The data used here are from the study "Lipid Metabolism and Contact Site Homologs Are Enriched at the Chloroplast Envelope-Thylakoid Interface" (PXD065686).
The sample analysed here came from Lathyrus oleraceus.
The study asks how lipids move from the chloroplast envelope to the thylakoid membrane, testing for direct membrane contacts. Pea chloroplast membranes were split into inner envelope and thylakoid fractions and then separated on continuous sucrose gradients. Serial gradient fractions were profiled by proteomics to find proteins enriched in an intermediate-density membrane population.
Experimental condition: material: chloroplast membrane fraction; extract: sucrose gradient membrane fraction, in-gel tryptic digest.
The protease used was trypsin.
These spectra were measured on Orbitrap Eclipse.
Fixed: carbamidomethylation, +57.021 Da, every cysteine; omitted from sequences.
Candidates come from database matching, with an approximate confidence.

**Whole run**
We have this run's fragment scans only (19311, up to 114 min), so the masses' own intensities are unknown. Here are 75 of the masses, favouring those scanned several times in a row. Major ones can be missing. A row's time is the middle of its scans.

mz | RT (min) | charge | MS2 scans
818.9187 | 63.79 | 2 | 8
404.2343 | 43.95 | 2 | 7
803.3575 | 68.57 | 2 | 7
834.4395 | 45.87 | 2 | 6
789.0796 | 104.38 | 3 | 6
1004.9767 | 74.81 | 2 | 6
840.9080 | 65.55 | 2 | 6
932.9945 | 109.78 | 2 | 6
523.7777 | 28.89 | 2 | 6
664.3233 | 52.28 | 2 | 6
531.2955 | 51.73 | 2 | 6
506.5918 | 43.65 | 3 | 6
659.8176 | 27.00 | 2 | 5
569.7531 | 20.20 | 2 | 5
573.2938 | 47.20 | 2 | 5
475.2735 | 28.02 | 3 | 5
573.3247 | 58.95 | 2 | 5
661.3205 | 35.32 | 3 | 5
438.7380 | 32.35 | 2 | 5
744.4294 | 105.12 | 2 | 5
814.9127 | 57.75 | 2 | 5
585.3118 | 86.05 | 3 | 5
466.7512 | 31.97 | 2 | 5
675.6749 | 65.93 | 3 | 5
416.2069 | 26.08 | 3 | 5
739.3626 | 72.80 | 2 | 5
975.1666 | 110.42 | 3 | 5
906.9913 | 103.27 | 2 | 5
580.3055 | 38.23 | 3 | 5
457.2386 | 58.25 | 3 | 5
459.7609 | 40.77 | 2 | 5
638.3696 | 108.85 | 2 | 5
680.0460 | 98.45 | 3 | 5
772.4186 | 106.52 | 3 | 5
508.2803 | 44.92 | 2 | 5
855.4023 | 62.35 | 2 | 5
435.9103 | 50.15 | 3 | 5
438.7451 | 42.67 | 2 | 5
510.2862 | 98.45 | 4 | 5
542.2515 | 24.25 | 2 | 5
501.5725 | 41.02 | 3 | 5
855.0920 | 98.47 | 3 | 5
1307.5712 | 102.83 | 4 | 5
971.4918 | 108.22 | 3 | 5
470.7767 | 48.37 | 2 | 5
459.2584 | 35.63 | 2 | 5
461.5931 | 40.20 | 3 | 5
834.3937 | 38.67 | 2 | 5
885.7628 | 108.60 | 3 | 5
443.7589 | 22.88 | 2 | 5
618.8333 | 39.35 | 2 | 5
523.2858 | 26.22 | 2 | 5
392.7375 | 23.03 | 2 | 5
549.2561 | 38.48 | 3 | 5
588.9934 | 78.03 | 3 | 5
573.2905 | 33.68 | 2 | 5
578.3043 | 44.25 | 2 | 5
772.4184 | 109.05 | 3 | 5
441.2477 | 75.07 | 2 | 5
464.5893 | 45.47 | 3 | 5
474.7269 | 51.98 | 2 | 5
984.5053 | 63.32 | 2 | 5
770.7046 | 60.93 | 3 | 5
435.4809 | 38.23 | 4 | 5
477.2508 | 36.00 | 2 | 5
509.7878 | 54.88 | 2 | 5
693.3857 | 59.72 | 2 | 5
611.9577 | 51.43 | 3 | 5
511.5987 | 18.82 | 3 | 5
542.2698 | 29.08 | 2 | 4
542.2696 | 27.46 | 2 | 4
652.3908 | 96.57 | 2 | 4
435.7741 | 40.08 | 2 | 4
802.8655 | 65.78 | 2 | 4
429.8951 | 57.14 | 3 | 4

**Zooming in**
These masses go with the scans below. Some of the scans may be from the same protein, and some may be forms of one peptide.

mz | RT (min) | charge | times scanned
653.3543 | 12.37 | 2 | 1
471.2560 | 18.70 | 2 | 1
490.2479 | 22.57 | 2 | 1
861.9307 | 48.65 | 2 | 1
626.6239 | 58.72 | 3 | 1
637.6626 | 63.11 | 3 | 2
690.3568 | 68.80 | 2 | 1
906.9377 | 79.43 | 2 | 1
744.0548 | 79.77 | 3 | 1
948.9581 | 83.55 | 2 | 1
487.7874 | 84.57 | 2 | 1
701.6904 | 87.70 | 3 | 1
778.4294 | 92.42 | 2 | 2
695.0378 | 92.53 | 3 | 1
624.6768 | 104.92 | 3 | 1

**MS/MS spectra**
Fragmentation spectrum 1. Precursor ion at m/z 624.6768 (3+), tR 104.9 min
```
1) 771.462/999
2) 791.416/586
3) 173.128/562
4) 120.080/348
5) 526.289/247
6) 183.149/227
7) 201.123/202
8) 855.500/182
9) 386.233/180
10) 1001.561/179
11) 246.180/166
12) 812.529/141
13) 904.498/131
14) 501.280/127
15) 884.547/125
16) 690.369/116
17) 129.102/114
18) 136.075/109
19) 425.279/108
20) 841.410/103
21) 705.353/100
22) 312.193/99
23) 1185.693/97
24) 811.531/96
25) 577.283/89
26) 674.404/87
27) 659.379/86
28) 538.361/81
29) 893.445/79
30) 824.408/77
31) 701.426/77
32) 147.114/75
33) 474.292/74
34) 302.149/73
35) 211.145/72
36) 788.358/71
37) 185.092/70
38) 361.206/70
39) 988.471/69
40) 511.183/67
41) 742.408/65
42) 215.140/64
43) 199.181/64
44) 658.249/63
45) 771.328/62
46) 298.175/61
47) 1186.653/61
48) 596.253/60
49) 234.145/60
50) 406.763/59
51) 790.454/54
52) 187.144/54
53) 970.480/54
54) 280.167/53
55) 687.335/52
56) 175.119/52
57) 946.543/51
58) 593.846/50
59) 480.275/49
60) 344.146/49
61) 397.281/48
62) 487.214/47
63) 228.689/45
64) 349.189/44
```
Matches: {"SIISGDNPGFIPSILDVK": "99%"}
Interpreted peaks: y1 +K 147.114, y2 +V 246.180, y3 +D 361.206, y4 +L 474.292, y6 +SI 674.404, y7 +P 771.462, y7++ 386.233, y8 +I 884.547, y11 +PGF 1185.693, b2 +SI 201.123, b7 687.335, b9 +PG 841.410, b10 +F 988.471, y1-H2O 129.102, b10-H2O 970.480, a2 173.128, internal-PS 185.092, internal-IPS-H2O 280.167, internal-IPS 298.175, internal-PGF 302.149, internal-PSILD 526.289, immonium F 120.080
Likely co-fragmented peptide: LPTIIYATPITLDDLSK (3+, m/z 625.36): b2 211.145, y2 234.145, b3 312.193, b4 425.279, b5 538.361, y5 577.283, y6 690.369, b6 701.426, y7 791.416, y8 904.498

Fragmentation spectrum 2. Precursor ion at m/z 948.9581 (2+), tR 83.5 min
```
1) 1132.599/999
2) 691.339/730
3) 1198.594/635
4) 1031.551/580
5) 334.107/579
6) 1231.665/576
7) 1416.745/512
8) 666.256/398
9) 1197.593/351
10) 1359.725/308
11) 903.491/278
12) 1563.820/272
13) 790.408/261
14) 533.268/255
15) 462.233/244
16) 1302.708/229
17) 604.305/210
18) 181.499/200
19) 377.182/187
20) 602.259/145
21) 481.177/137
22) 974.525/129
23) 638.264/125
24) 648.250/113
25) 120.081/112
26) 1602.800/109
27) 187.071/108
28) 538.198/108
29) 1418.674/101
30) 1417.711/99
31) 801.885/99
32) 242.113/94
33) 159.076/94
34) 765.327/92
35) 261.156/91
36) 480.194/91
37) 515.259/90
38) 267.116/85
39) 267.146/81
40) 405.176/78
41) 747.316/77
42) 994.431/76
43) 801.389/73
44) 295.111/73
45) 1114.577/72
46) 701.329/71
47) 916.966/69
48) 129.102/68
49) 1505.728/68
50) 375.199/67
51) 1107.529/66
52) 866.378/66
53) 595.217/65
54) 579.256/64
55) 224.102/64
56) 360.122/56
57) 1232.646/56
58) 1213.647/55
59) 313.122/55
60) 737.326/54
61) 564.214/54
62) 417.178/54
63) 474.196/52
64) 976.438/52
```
Matches: {"N[Deamidated]AM[Oxidation]FGGAVTGALVSAASNNK": "99%"}
Interpreted peaks: y2 +NK 261.156, y3 +N 375.199, y4 +S 462.233, y5 +A 533.268, y6 +A 604.305, y7 +S 691.339, y8 +V 790.408, y9 +L 903.491, y10 +A 974.525, y11 +G 1031.551, y12 +T 1132.599, y13 +V 1231.665, y14 +A 1302.708, y15 +G 1359.725, y16 +G 1416.745, y17 +F 1563.820, b2 +N[Deamidated]A 187.071, b3 +M[Oxidation] 334.107, b4 +F 481.177, b5 +G 538.198, b6 +G 595.217, b7 +A 666.256, b8 +V 765.327, b9 +T 866.378, b11 +GA 994.431, y1-H2O 129.102, y5-H2O 515.259, y12-H2O 1114.577, y13-H2O 1213.647, b4-CH4SO 417.178, b5-CH4SO 474.196, b7-CH4SO 602.259, b7-H2O 648.250, b8-CH4SO 701.329, b8-H2O 747.316, b16-NH3 1418.674, a2 159.076, a7 638.264, a8 737.326, parent-CH4SO++ 916.966, internal-M[Oxidation]F-CO 267.116, internal-M[Oxidation]F 295.111, immonium F 120.081

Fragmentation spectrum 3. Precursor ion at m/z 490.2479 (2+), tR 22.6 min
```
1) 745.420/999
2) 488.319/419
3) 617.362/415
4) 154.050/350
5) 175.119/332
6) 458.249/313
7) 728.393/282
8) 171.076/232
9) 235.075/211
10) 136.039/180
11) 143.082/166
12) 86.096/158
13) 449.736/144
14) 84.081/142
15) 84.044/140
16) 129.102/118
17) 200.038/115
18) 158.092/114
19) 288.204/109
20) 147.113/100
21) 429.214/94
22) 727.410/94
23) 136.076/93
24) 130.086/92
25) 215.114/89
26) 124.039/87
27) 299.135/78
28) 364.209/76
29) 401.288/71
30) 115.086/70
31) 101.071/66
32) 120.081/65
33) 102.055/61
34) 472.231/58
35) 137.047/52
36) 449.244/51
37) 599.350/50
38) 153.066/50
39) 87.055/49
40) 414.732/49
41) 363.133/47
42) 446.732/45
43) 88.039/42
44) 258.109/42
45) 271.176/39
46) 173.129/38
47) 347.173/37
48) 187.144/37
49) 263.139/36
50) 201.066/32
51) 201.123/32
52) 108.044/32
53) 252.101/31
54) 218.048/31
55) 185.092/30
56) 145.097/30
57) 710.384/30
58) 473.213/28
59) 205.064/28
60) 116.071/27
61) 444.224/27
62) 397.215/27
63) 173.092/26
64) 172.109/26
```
Matches: {"SM[Oxidation]QESLLR": "99%"}
Interpreted peaks: y1 +R 175.119, y2 +L 288.204, y3 +L 401.288, y4 +S 488.319, y5 +E 617.362, y6 +Q 745.420, y7++ +M[Oxidation] 446.732, b2 +SM[Oxidation] 235.075, b3 +Q 363.133, y1-NH3 158.092, y2-NH3 271.176, y5-H2O 599.350, y6-H2O 727.410, y6-NH3 728.393, y6-H2O++ 364.209, y7-CH4SO++ 414.732, b2-CH4SO 171.076, b3-CH4SO 299.135, parent-CH4SO++ 458.249, internal-SL-CO 173.129, internal-SL 201.123, internal-QE 258.109, immonium E-H2O 84.044, immonium L/I 86.096, immonium Q 101.071, immonium E 102.055

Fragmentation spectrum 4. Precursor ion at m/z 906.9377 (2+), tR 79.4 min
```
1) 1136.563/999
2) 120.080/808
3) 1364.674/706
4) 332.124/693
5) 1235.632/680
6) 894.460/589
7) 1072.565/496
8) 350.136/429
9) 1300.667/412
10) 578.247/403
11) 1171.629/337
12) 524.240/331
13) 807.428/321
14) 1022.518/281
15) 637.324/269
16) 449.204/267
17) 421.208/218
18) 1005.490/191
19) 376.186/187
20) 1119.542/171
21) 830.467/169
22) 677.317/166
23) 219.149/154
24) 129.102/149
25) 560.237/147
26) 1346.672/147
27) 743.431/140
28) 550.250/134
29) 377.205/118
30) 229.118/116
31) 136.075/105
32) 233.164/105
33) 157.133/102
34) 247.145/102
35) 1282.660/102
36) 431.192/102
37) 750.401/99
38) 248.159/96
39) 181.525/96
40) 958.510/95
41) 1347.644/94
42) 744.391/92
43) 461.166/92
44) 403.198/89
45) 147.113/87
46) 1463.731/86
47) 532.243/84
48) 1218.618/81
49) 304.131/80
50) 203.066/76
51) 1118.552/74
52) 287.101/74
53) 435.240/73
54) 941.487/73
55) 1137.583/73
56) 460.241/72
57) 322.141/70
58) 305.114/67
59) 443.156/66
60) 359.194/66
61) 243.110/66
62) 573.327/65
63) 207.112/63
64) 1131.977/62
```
Matches: {"N[Deamidated]SFVEVNQSGLLM[Oxidation]ETK": "99%"}
Interpreted peaks: y1 +K 147.113, y2 +T 248.159, y3 +E 377.205, y4 +M[Oxidation] 524.240, y5 +L 637.324, y6 +L 750.401, y7 +G 807.428, y8 +S 894.460, y9 +Q 1022.518, y10 +N 1136.563, y11 +V 1235.632, y12 +E 1364.674, y13 +V 1463.731, b2 +N[Deamidated]S 203.066, b3 +F 350.136, b4 +V 449.204, b5 +E 578.247, b6 +V 677.317, y1-H2O 129.102, y3-H2O 359.194, y4-CH4SO 460.241, y5-CH4SO 573.327, y7-CH4SO 743.431, y8-CH4SO 830.467, y9-NH3 1005.490, y10-CH4SO 1072.565, y10-H2O 1118.552, y10-NH3 1119.542, y11-CH4SO 1171.629, y12-CH4SO 1300.667, y12-H2O 1346.672, y12-NH3 1347.644, b3-H2O 332.124, b4-H2O 431.192, b5-H2O 560.237, a3 322.141, a4 421.208, a5 550.250, internal-FV-CO 219.149, internal-VE 229.118, internal-NQ 243.110, internal-FV 247.145, internal-FVE 376.186, immonium F 120.080

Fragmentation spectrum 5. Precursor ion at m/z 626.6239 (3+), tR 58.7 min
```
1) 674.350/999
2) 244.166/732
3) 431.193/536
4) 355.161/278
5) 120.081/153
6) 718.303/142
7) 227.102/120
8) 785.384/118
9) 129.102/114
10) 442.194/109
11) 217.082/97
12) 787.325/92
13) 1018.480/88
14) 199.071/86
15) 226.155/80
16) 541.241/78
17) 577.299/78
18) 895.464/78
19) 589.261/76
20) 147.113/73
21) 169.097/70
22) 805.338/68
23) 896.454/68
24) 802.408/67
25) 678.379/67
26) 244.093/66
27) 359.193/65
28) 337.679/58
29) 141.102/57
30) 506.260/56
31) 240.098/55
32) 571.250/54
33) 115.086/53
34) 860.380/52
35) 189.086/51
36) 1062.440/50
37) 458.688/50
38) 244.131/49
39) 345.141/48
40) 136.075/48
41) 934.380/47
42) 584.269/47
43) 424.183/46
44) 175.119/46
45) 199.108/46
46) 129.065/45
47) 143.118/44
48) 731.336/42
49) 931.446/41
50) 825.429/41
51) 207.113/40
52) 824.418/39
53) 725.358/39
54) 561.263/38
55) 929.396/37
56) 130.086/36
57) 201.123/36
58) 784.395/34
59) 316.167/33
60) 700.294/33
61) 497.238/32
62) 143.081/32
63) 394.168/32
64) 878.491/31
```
Matches: {"AAPEQSFESEQPAFDPK": "99%"}
Interpreted peaks: y1 +K 147.113, y2 +P 244.166, y3 +D 359.193, y4 +F 506.260, y5 +A 577.299, y6 +P 674.350, y6++ 337.679, y7 +Q 802.408, y8 +E 931.446, y9 +S 1018.480, b2 +AA 143.081, b5 +PEQ 497.238, b6 +S 584.269, b7 +F 731.336, b8 +E 860.380, y1-H2O 129.102, y1-NH3 130.086, y2-H2O 226.155, y7-H2O 784.395, y7-NH3 785.384, b9-H2O 929.396, a2 115.086, internal-AP-CO 141.102, internal-AP 169.097, internal-ES-CO 189.086, internal-ES-H2O 199.071, internal-PE-CO 199.108, internal-ES 217.082, internal-PE 227.102, internal-PAF 316.167, internal-EQS 345.141, internal-PEQ 355.161, internal-PAFD 431.193, internal-PEQS 442.194, internal-PEQSF 589.261, internal-PEQSFE 718.303, immonium F 120.081

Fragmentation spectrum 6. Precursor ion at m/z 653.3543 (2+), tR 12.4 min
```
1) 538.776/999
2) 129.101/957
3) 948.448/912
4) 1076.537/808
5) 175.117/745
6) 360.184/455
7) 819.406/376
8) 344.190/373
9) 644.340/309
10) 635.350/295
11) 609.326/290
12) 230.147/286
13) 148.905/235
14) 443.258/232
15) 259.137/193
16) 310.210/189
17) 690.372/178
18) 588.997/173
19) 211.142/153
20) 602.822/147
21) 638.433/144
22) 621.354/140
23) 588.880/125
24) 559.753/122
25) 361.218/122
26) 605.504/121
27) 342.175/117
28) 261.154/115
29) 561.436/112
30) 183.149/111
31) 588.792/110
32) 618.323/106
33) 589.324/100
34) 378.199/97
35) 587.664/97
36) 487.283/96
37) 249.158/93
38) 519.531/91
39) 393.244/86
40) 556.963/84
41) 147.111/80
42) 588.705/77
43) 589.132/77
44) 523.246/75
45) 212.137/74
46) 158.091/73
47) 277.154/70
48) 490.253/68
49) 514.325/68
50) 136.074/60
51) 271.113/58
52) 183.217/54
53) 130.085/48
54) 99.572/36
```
Matches: {"TKKEETVESVR": "99%"}
Interpreted peaks: y1 +R 175.117, y3 +SV 361.218, y4 +E 490.253, y5 +V 589.324, y6 +T 690.372, y7 +E 819.406, y8 +E 948.448, y9 +K 1076.537, y9++ 538.776, y10++ +K 602.822, b2 +TK 230.147, b4 +KE 487.283, y1-NH3 158.091, y3-NH3 344.190, b2-H2O 212.137, parent-H2O++ 644.340

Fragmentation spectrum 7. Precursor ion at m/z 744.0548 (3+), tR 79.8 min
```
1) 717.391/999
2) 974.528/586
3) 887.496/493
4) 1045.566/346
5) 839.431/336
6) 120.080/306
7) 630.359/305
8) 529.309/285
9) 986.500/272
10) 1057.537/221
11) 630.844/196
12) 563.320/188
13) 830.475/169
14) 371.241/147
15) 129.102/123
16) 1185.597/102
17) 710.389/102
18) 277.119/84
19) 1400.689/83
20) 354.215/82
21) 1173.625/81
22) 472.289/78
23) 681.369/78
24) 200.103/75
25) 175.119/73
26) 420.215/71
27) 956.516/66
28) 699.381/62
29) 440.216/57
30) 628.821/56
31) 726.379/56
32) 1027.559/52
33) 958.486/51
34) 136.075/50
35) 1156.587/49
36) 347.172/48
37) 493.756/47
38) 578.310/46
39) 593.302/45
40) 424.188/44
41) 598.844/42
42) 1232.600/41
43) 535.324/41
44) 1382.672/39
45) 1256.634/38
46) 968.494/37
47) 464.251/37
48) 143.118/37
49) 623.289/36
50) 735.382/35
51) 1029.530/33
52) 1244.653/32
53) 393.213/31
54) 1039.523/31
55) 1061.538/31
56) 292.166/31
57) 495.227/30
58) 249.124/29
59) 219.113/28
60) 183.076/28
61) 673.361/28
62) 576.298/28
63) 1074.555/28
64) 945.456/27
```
Matches: {"KYTAVFEFAQASGISTGTPVR": "99%"}
Interpreted peaks: y1 +R 175.119, y3 +PV 371.241, y4 +T 472.289, y5 +G 529.309, y6 +T 630.359, y7 +S 717.391, y8 +I 830.475, y9 +G 887.496, y10 +S 974.528, y11 +A 1045.566, y12 +Q 1173.625, y13 +A 1244.653, b2 +KY 292.166, b3 +T 393.213, b4 +A 464.251, b5 +V 563.320, b6 +F 710.389, b7 +E 839.431, b7++ 420.215, b8 +F 986.500, b8++ 493.756, b9 +A 1057.537, b10 +Q 1185.597, b10++ 593.302, b11 +A 1256.634, b11++ 628.821, b13 +SG 1400.689, y3-NH3 354.215, y7-H2O 699.381, y10-H2O 956.516, y11-H2O 1027.559, y12-H2O++ 578.310, b8-H2O 968.494, b9-H2O 1039.523, b13-H2O 1382.672, a5 535.324, internal-AQ 200.103, internal-FA 219.113, internal-FE-CO 249.124, internal-FE 277.119, internal-FAQ 347.172, internal-FEF 424.188, internal-FEFA 495.227, immonium F 120.080, immonium Y 136.075

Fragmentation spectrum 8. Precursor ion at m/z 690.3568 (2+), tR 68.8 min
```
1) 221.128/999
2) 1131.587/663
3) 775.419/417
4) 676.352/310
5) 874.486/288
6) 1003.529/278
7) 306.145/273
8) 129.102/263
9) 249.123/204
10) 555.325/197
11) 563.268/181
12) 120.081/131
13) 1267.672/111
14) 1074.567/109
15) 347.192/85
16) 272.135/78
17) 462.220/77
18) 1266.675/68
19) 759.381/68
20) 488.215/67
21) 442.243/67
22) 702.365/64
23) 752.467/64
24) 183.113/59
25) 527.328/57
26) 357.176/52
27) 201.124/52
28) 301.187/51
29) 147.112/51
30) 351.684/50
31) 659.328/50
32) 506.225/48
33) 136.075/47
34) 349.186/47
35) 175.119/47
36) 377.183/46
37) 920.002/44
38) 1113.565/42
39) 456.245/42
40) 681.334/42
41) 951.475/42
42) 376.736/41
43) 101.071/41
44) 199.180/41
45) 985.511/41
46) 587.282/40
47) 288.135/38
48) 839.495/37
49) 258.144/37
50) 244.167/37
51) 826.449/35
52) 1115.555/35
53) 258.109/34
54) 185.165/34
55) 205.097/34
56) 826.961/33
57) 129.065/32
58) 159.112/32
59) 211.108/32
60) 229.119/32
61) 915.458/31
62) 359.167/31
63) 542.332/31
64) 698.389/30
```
Matches: {"TFGAEVVLTDAEK": "99%"}
Interpreted peaks: y1 +K 147.112, y3 +AE 347.192, y4 +D 462.220, y5 +T 563.268, y6 +L 676.352, y7 +V 775.419, y8 +V 874.486, y9 +E 1003.529, y10 +A 1074.567, y11 +G 1131.587, b2 +TF 249.123, b3 +G 306.145, b4 +A 377.183, b5 +E 506.225, y1-H2O 129.102, y2-H2O 258.144, y6-NH3 659.328, y9-H2O 985.511, b3-H2O 288.135, b4-H2O 359.167, b5-H2O 488.215, b6-H2O 587.282, a2 221.128, a4 349.186, internal-GA-CO 101.071, internal-GA 129.065, internal-EV-CO 201.124, internal-FG 205.097, internal-EV-H2O 211.108, internal-EV 229.119, internal-GAE 258.109, internal-GAEV 357.176, immonium F 120.081

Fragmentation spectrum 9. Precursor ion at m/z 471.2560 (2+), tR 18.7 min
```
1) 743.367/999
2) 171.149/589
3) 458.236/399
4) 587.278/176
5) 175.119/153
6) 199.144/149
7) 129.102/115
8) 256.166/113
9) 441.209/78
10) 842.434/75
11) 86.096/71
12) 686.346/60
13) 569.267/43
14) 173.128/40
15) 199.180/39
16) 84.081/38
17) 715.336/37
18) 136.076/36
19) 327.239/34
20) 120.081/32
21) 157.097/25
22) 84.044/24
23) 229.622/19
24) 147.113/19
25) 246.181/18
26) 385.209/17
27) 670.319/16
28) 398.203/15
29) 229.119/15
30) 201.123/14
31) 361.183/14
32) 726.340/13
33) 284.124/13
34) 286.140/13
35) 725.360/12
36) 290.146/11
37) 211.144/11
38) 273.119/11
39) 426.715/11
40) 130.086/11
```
Matches: {"VVGVEPADR": "99%"}
Interpreted peaks: y1 +R 175.119, y2 +D 290.146, y3 +A 361.183, y4 +P 458.236, y4++ 229.622, y5 +E 587.278, y6 +V 686.346, y7 +G 743.367, y8 +V 842.434, b2 +VV 199.144, b3 +G 256.166, y2-NH3 273.119, y4-NH3 441.209, y5-H2O 569.267, y7-H2O 725.360, y7-NH3 726.340, a2 171.149, internal-VG-CO 129.102, internal-VG 157.097, internal-VE-CO 201.123, internal-VE 229.119, internal-PAD 284.124, internal-GVE 286.140, internal-VGVE 385.209, immonium E-H2O 84.044

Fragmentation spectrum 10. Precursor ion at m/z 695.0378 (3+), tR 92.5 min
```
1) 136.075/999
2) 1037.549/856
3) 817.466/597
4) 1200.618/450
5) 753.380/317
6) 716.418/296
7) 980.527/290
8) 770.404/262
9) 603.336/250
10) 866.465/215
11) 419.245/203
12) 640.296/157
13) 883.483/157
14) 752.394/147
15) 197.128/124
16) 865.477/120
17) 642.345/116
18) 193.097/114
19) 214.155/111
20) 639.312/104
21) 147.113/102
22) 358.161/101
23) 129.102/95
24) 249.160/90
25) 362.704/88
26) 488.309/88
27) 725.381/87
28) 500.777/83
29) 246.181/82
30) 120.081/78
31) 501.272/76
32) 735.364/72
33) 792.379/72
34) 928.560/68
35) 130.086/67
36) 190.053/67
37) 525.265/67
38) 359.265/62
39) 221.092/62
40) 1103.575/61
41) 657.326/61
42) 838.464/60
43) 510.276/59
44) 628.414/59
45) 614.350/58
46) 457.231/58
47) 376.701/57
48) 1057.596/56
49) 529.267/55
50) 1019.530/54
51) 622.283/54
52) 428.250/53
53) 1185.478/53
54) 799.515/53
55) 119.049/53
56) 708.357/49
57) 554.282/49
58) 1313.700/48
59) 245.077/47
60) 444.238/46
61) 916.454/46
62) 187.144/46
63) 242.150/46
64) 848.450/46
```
Matches: {"QLGKDDILYGYTLDELVK": "99%"}
Interpreted peaks: y1 +K 147.113, y2 +V 246.181, y3 +L 359.265, y4 +E 488.309, y5 +D 603.336, y6 +L 716.418, y7 +T 817.466, y8 +Y 980.527, y9 +G 1037.549, y10 +Y 1200.618, y11 +L 1313.700, b2 +QL 242.150, b6 657.326, b7 +I 770.404, b8 +L 883.483, b10 +YG 1103.575, y1-H2O 129.102, y1-NH3 130.086, y9-H2O 1019.530, y9-H2O++ 510.276, b5-NH3 525.265, b6-H2O 639.312, b6-NH3 640.296, b7-H2O 752.394, b7-NH3 753.380, b7-H2O++ 376.701, b8-H2O 865.477, b8-NH3 866.465, a2 214.155, internal-YG-CO 193.097, internal-YG 221.092, internal-DE 245.077, internal-LDE 358.161, internal-DDIL 457.231, immonium Y 136.075

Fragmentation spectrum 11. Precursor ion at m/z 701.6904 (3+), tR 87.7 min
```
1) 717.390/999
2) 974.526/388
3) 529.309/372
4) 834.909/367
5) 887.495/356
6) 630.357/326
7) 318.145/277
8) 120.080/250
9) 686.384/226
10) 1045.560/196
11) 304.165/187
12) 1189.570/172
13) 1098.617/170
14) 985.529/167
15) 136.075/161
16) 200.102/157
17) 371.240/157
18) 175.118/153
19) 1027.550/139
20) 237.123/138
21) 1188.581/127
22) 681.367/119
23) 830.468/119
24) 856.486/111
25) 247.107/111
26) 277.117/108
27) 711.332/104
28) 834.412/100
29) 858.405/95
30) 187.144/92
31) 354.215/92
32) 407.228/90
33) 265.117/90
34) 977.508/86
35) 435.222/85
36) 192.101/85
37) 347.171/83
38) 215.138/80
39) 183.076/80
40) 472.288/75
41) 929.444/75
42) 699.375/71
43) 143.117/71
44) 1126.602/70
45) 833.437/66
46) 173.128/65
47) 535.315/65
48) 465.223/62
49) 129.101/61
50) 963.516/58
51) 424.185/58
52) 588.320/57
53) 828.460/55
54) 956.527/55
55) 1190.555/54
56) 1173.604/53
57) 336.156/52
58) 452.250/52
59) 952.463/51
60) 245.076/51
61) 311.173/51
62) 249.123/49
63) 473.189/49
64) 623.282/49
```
Matches: {"YTAVFEFAQASGISTGTPVR as its M+1 isotope": "99%"}
Interpreted peaks: y1 +R 175.118, y3 +PV 371.240, y4 +T 472.288, y5 +G 529.309, y6 +T 630.357, y7 +S 717.390, y8 +I 830.468, y9 +G 887.495, y10 +S 974.526, y11 +A 1045.560, y12 +Q 1173.604, y16++ 834.412, b2 +YT 265.117, b3 +A 336.156, b4 +V 435.222, b6 +FE 711.332, b7 +F 858.405, b8 +A 929.444, y3-NH3 354.215, y7-H2O 699.375, y8-NH3++ 407.228, y10-H2O 956.527, y11-H2O 1027.550, b2-H2O 247.107, b3-H2O 318.145, a2 237.123, internal-AQ 200.102, internal-FE-CO 249.123, internal-FE 277.117, internal-FAQ 347.171, internal-FEF 424.185, immonium F 120.080, immonium Y 136.075, y16++ isotope 834.909

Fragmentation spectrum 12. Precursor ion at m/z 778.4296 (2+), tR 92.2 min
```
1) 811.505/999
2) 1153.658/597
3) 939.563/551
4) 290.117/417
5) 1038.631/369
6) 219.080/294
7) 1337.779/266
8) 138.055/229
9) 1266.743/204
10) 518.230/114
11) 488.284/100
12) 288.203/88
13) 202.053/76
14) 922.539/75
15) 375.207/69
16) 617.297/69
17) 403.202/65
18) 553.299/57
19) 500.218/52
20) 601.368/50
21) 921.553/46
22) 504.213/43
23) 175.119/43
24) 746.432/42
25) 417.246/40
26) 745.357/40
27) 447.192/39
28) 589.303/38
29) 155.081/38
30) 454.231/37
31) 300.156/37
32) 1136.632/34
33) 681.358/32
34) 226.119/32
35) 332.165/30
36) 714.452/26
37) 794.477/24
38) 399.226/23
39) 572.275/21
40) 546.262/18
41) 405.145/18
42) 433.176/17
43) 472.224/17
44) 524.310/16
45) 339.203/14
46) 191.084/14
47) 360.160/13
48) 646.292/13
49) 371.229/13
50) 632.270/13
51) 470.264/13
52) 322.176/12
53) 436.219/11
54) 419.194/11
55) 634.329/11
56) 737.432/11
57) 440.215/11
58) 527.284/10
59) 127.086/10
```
Matches: {"AM[Oxidation]ALDVQPLLAEIR": "99%"}
Interpreted peaks: y1 +R 175.119, y2 +I 288.203, y3 +E 417.246, y4 +A 488.284, y5 +L 601.368, y6 +L 714.452, y7 +P 811.505, y8 +Q 939.563, y9 +V 1038.631, y10 +D 1153.658, y11 +L 1266.743, y12 +A 1337.779, b2 +AM[Oxidation] 219.080, b3 +A 290.117, b4 +L 403.202, b5 +D 518.230, b6 +V 617.297, b7 +Q 745.357, y7-NH3 794.477, y8-H2O 921.553, y8-NH3 922.539, y10-NH3 1136.632, b2-CH4SO 155.081, b3-CH4SO 226.119, b4-CH4SO 339.203, b5-CH4SO 454.231, b5-H2O 500.218, b6-CH4SO 553.299, b7-CH4SO 681.358, a2 191.084, a4 375.207, a6 589.303, parent-CH4SO++ 746.432, internal-ALD 300.156, internal-M[Oxidation]AL 332.165, internal-ALDV 399.226, internal-DVQP 440.215, internal-M[Oxidation]ALD 447.192, internal-PLLAE 524.310

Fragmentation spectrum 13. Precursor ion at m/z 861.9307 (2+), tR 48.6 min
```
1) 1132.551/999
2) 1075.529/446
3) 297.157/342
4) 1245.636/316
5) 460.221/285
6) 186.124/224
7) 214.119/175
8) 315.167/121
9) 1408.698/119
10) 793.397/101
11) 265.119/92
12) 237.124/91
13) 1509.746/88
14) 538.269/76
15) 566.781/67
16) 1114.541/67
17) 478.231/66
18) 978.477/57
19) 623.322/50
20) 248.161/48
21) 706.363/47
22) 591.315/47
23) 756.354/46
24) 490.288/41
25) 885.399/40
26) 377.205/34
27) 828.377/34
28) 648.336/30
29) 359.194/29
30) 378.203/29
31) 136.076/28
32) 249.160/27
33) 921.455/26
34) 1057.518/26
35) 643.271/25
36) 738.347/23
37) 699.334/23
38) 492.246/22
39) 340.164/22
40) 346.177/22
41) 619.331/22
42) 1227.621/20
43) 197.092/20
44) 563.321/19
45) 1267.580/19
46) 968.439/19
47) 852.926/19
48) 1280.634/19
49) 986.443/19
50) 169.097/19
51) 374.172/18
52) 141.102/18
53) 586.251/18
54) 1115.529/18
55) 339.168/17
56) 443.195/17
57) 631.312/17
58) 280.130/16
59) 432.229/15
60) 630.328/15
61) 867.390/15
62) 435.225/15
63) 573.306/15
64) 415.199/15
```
Matches: {"NVTYIGPGQSSEIETK": "99%"}
Interpreted peaks: y2 +TK 248.161, y3 +E 377.205, y4 +I 490.288, y5 +E 619.331, y6 +S 706.363, y7 +S 793.397, y8 +Q 921.455, y9 +G 978.477, y10 +P 1075.529, y10++ 538.269, y11 +G 1132.551, y11++ 566.781, y12 +I 1245.636, y12++ 623.322, y13 +Y 1408.698, y14 +T 1509.746, b2 +NV 214.119, b3 +T 315.167, b4 +Y 478.231, b5 +I 591.315, b6 +G 648.336, y3-H2O 359.194, y10-H2O 1057.518, y11-H2O 1114.541, y11-NH3 1115.529, y12-H2O 1227.621, b2-NH3 197.092, b3-H2O 297.157, b4-H2O 460.221, b5-H2O 573.306, b6-H2O 630.328, b6-NH3 631.312, a2 186.124, a5 563.321, parent-H2O++ 852.926, internal-TY-CO 237.124, internal-TY 265.119, internal-GPGQ 340.164, internal-TYI 378.203, internal-TYIG 435.225, internal-PGQSSE 586.251, immonium Y 136.076

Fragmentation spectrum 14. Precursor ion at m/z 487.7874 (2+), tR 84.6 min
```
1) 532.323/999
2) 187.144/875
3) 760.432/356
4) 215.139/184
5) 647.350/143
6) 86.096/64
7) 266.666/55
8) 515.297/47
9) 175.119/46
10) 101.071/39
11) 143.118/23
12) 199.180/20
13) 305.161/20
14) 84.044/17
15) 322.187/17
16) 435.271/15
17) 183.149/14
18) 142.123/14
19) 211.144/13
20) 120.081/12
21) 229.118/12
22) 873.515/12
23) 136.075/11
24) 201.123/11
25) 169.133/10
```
Matches: {"TLLDPLFR": "99%"}
Interpreted peaks: y1 +R 175.119, y2 +F 322.187, y3 +L 435.271, y4 +P 532.323, y4++ 266.666, y5 +D 647.350, y6 +L 760.432, y7 +L 873.515, b2 +TL 215.139, y2-NH3 305.161, y4-NH3 515.297, a2 187.144, internal-PL-CO 183.149, internal-LD-CO 201.123, internal-PL 211.144, internal-LD 229.118, immonium L/I 86.096, immonium F 120.081

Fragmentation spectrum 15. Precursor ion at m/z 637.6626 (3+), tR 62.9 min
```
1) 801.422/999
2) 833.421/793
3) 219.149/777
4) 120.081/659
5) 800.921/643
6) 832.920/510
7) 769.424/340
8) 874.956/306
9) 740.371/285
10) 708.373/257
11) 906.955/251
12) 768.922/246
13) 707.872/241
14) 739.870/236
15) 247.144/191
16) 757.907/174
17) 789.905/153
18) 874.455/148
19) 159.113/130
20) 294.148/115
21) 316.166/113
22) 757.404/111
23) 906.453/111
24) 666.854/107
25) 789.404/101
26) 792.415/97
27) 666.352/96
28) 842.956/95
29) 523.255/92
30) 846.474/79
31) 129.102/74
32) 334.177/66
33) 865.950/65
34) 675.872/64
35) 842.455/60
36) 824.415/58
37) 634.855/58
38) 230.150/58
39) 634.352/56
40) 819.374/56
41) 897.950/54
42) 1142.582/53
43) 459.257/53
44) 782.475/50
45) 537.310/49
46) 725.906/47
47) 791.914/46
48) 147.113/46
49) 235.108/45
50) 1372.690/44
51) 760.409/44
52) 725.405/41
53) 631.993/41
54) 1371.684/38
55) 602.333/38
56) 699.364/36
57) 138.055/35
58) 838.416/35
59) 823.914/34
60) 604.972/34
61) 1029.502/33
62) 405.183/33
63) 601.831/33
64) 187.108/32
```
Matches: {"VFSVM[Oxidation]EEARPLLTQM[Oxidation]K": "99%"}
Interpreted peaks: y1 +K 147.113, y2 +M[Oxidation] 294.148, y4 +TQ 523.255, y7 +PLL 846.474, y9++ +AR 537.310, y10++ +E 601.831, y11++ +E 666.352, y12++ +M[Oxidation] 739.870, y13++ +V 789.404, y14++ +S 832.920, y15++ +F 906.453, b2 +VF 247.144, b3 +S 334.177, y1-H2O 129.102, y2-CH4SO 230.150, y3-NH3 405.183, y4-CH4SO 459.257, y7-CH4SO 782.475, y11-CH4SO++ 634.352, y12-CH4SO++ 707.872, y13-CH4SO++ 757.404, y14-CH4SO++ 800.921, y14-H2O++ 823.914, y14-NH3++ 824.415, y15-CH4SO++ 874.455, b3-H2O 316.166, b12-NH3 1371.684, a2 219.149, internal-SV-CO 159.113, internal-SV 187.108, internal-FS 235.108, immonium F 120.081, y10++ isotope 602.333, y11-CH4SO++ isotope 634.855, y11++ isotope 666.854, y12-CH4SO++ isotope 708.373, y12++ isotope 740.371, y13-CH4SO++ isotope 757.907, y13++ isotope 789.905, y14-CH4SO++ isotope 801.422, y14++ isotope 833.421, y15-CH4SO++ isotope 874.956, b12-NH3 isotope 1372.690

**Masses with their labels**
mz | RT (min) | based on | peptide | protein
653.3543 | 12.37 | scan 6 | TKKEETVESVR | Large ribosomal subunit protein uL10c (A0A9D4X4R9)
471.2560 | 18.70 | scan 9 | VVGVEPADR | Cysteine synthase (A0A9D5B2F3)
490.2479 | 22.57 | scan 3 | SM[Oxidation]QESLLR | Mitochondrial fission 1 protein (A0A9D5B7G4)
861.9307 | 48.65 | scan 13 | NVTYIGPGQSSEIETK | Metallo-beta-lactamase domain-containing protein (A0A9D4YGH0)
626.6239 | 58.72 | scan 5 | AAPEQSFESEQPAFDPK | Hypoxanthine-guanine phosphoribosyltransferase (A0A9D4X5A5)
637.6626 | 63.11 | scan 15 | VFSVM[Oxidation]EEARPLLTQM[Oxidation]K | Protein TRIGALACTOSYLDIACYLGLYCEROL 2 (A0A9D5B2Y1)
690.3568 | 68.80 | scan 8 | TFGAEVVLTDAEK | Cysteine synthase (A0A9D5B2F3)
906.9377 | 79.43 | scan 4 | N[Deamidated]SFVEVNQSGLLM[Oxidation]ETK | Protein TRIGALACTOSYLDIACYLGLYCEROL 2 (A0A9D5B2Y1)
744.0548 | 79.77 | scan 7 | KYTAVFEFAQASGISTGTPVR | Protein TRIGALACTOSYLDIACYLGLYCEROL 2 (A0A9D5B2Y1)
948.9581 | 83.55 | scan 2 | N[Deamidated]AM[Oxidation]FGGAVTGALVSAASNNK | OEP16
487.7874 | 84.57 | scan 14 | TLLDPLFR | Metallo-beta-lactamase domain-containing protein (A0A9D4YGH0)
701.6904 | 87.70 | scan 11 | YTAVFEFAQASGISTGTPVR as its M+1 isotope | Protein TRIGALACTOSYLDIACYLGLYCEROL 2 (A0A9D5B2Y1)
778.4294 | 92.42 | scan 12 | AM[Oxidation]ALDVQPLLAEIR | Protein TRIGALACTOSYLDIACYLGLYCEROL 2 (A0A9D5B2Y1)
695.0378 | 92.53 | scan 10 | QLGKDDILYGYTLDELVK | superoxide dismutase (A0A9D4WUN8)
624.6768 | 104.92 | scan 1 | SIISGDNPGFIPSILDVK | Cysteine synthase (A0A9D5B2F3)

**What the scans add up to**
- Scans 1, 8 and 9: 3 peptides of Cysteine synthase (KIW84_032860, A0A9D5B2F3). These scans cover residues 179-191 and 270-296 of its 376 residues.
- Scans 4, 7, 11, 12 and 15: 5 peptides of Protein TRIGALACTOSYLDIACYLGLYCEROL 2 (KIW84_020685, A0A9D5B2Y1). These scans cover residues 129-149, 184-199 and 270-299 of its 387 residues.
- Scans 13 and 14: 2 peptides of Metallo-beta-lactamase domain-containing protein (KIW84_022515, A0A9D4YGH0). These scans cover residues 167-190 of its 342 residues.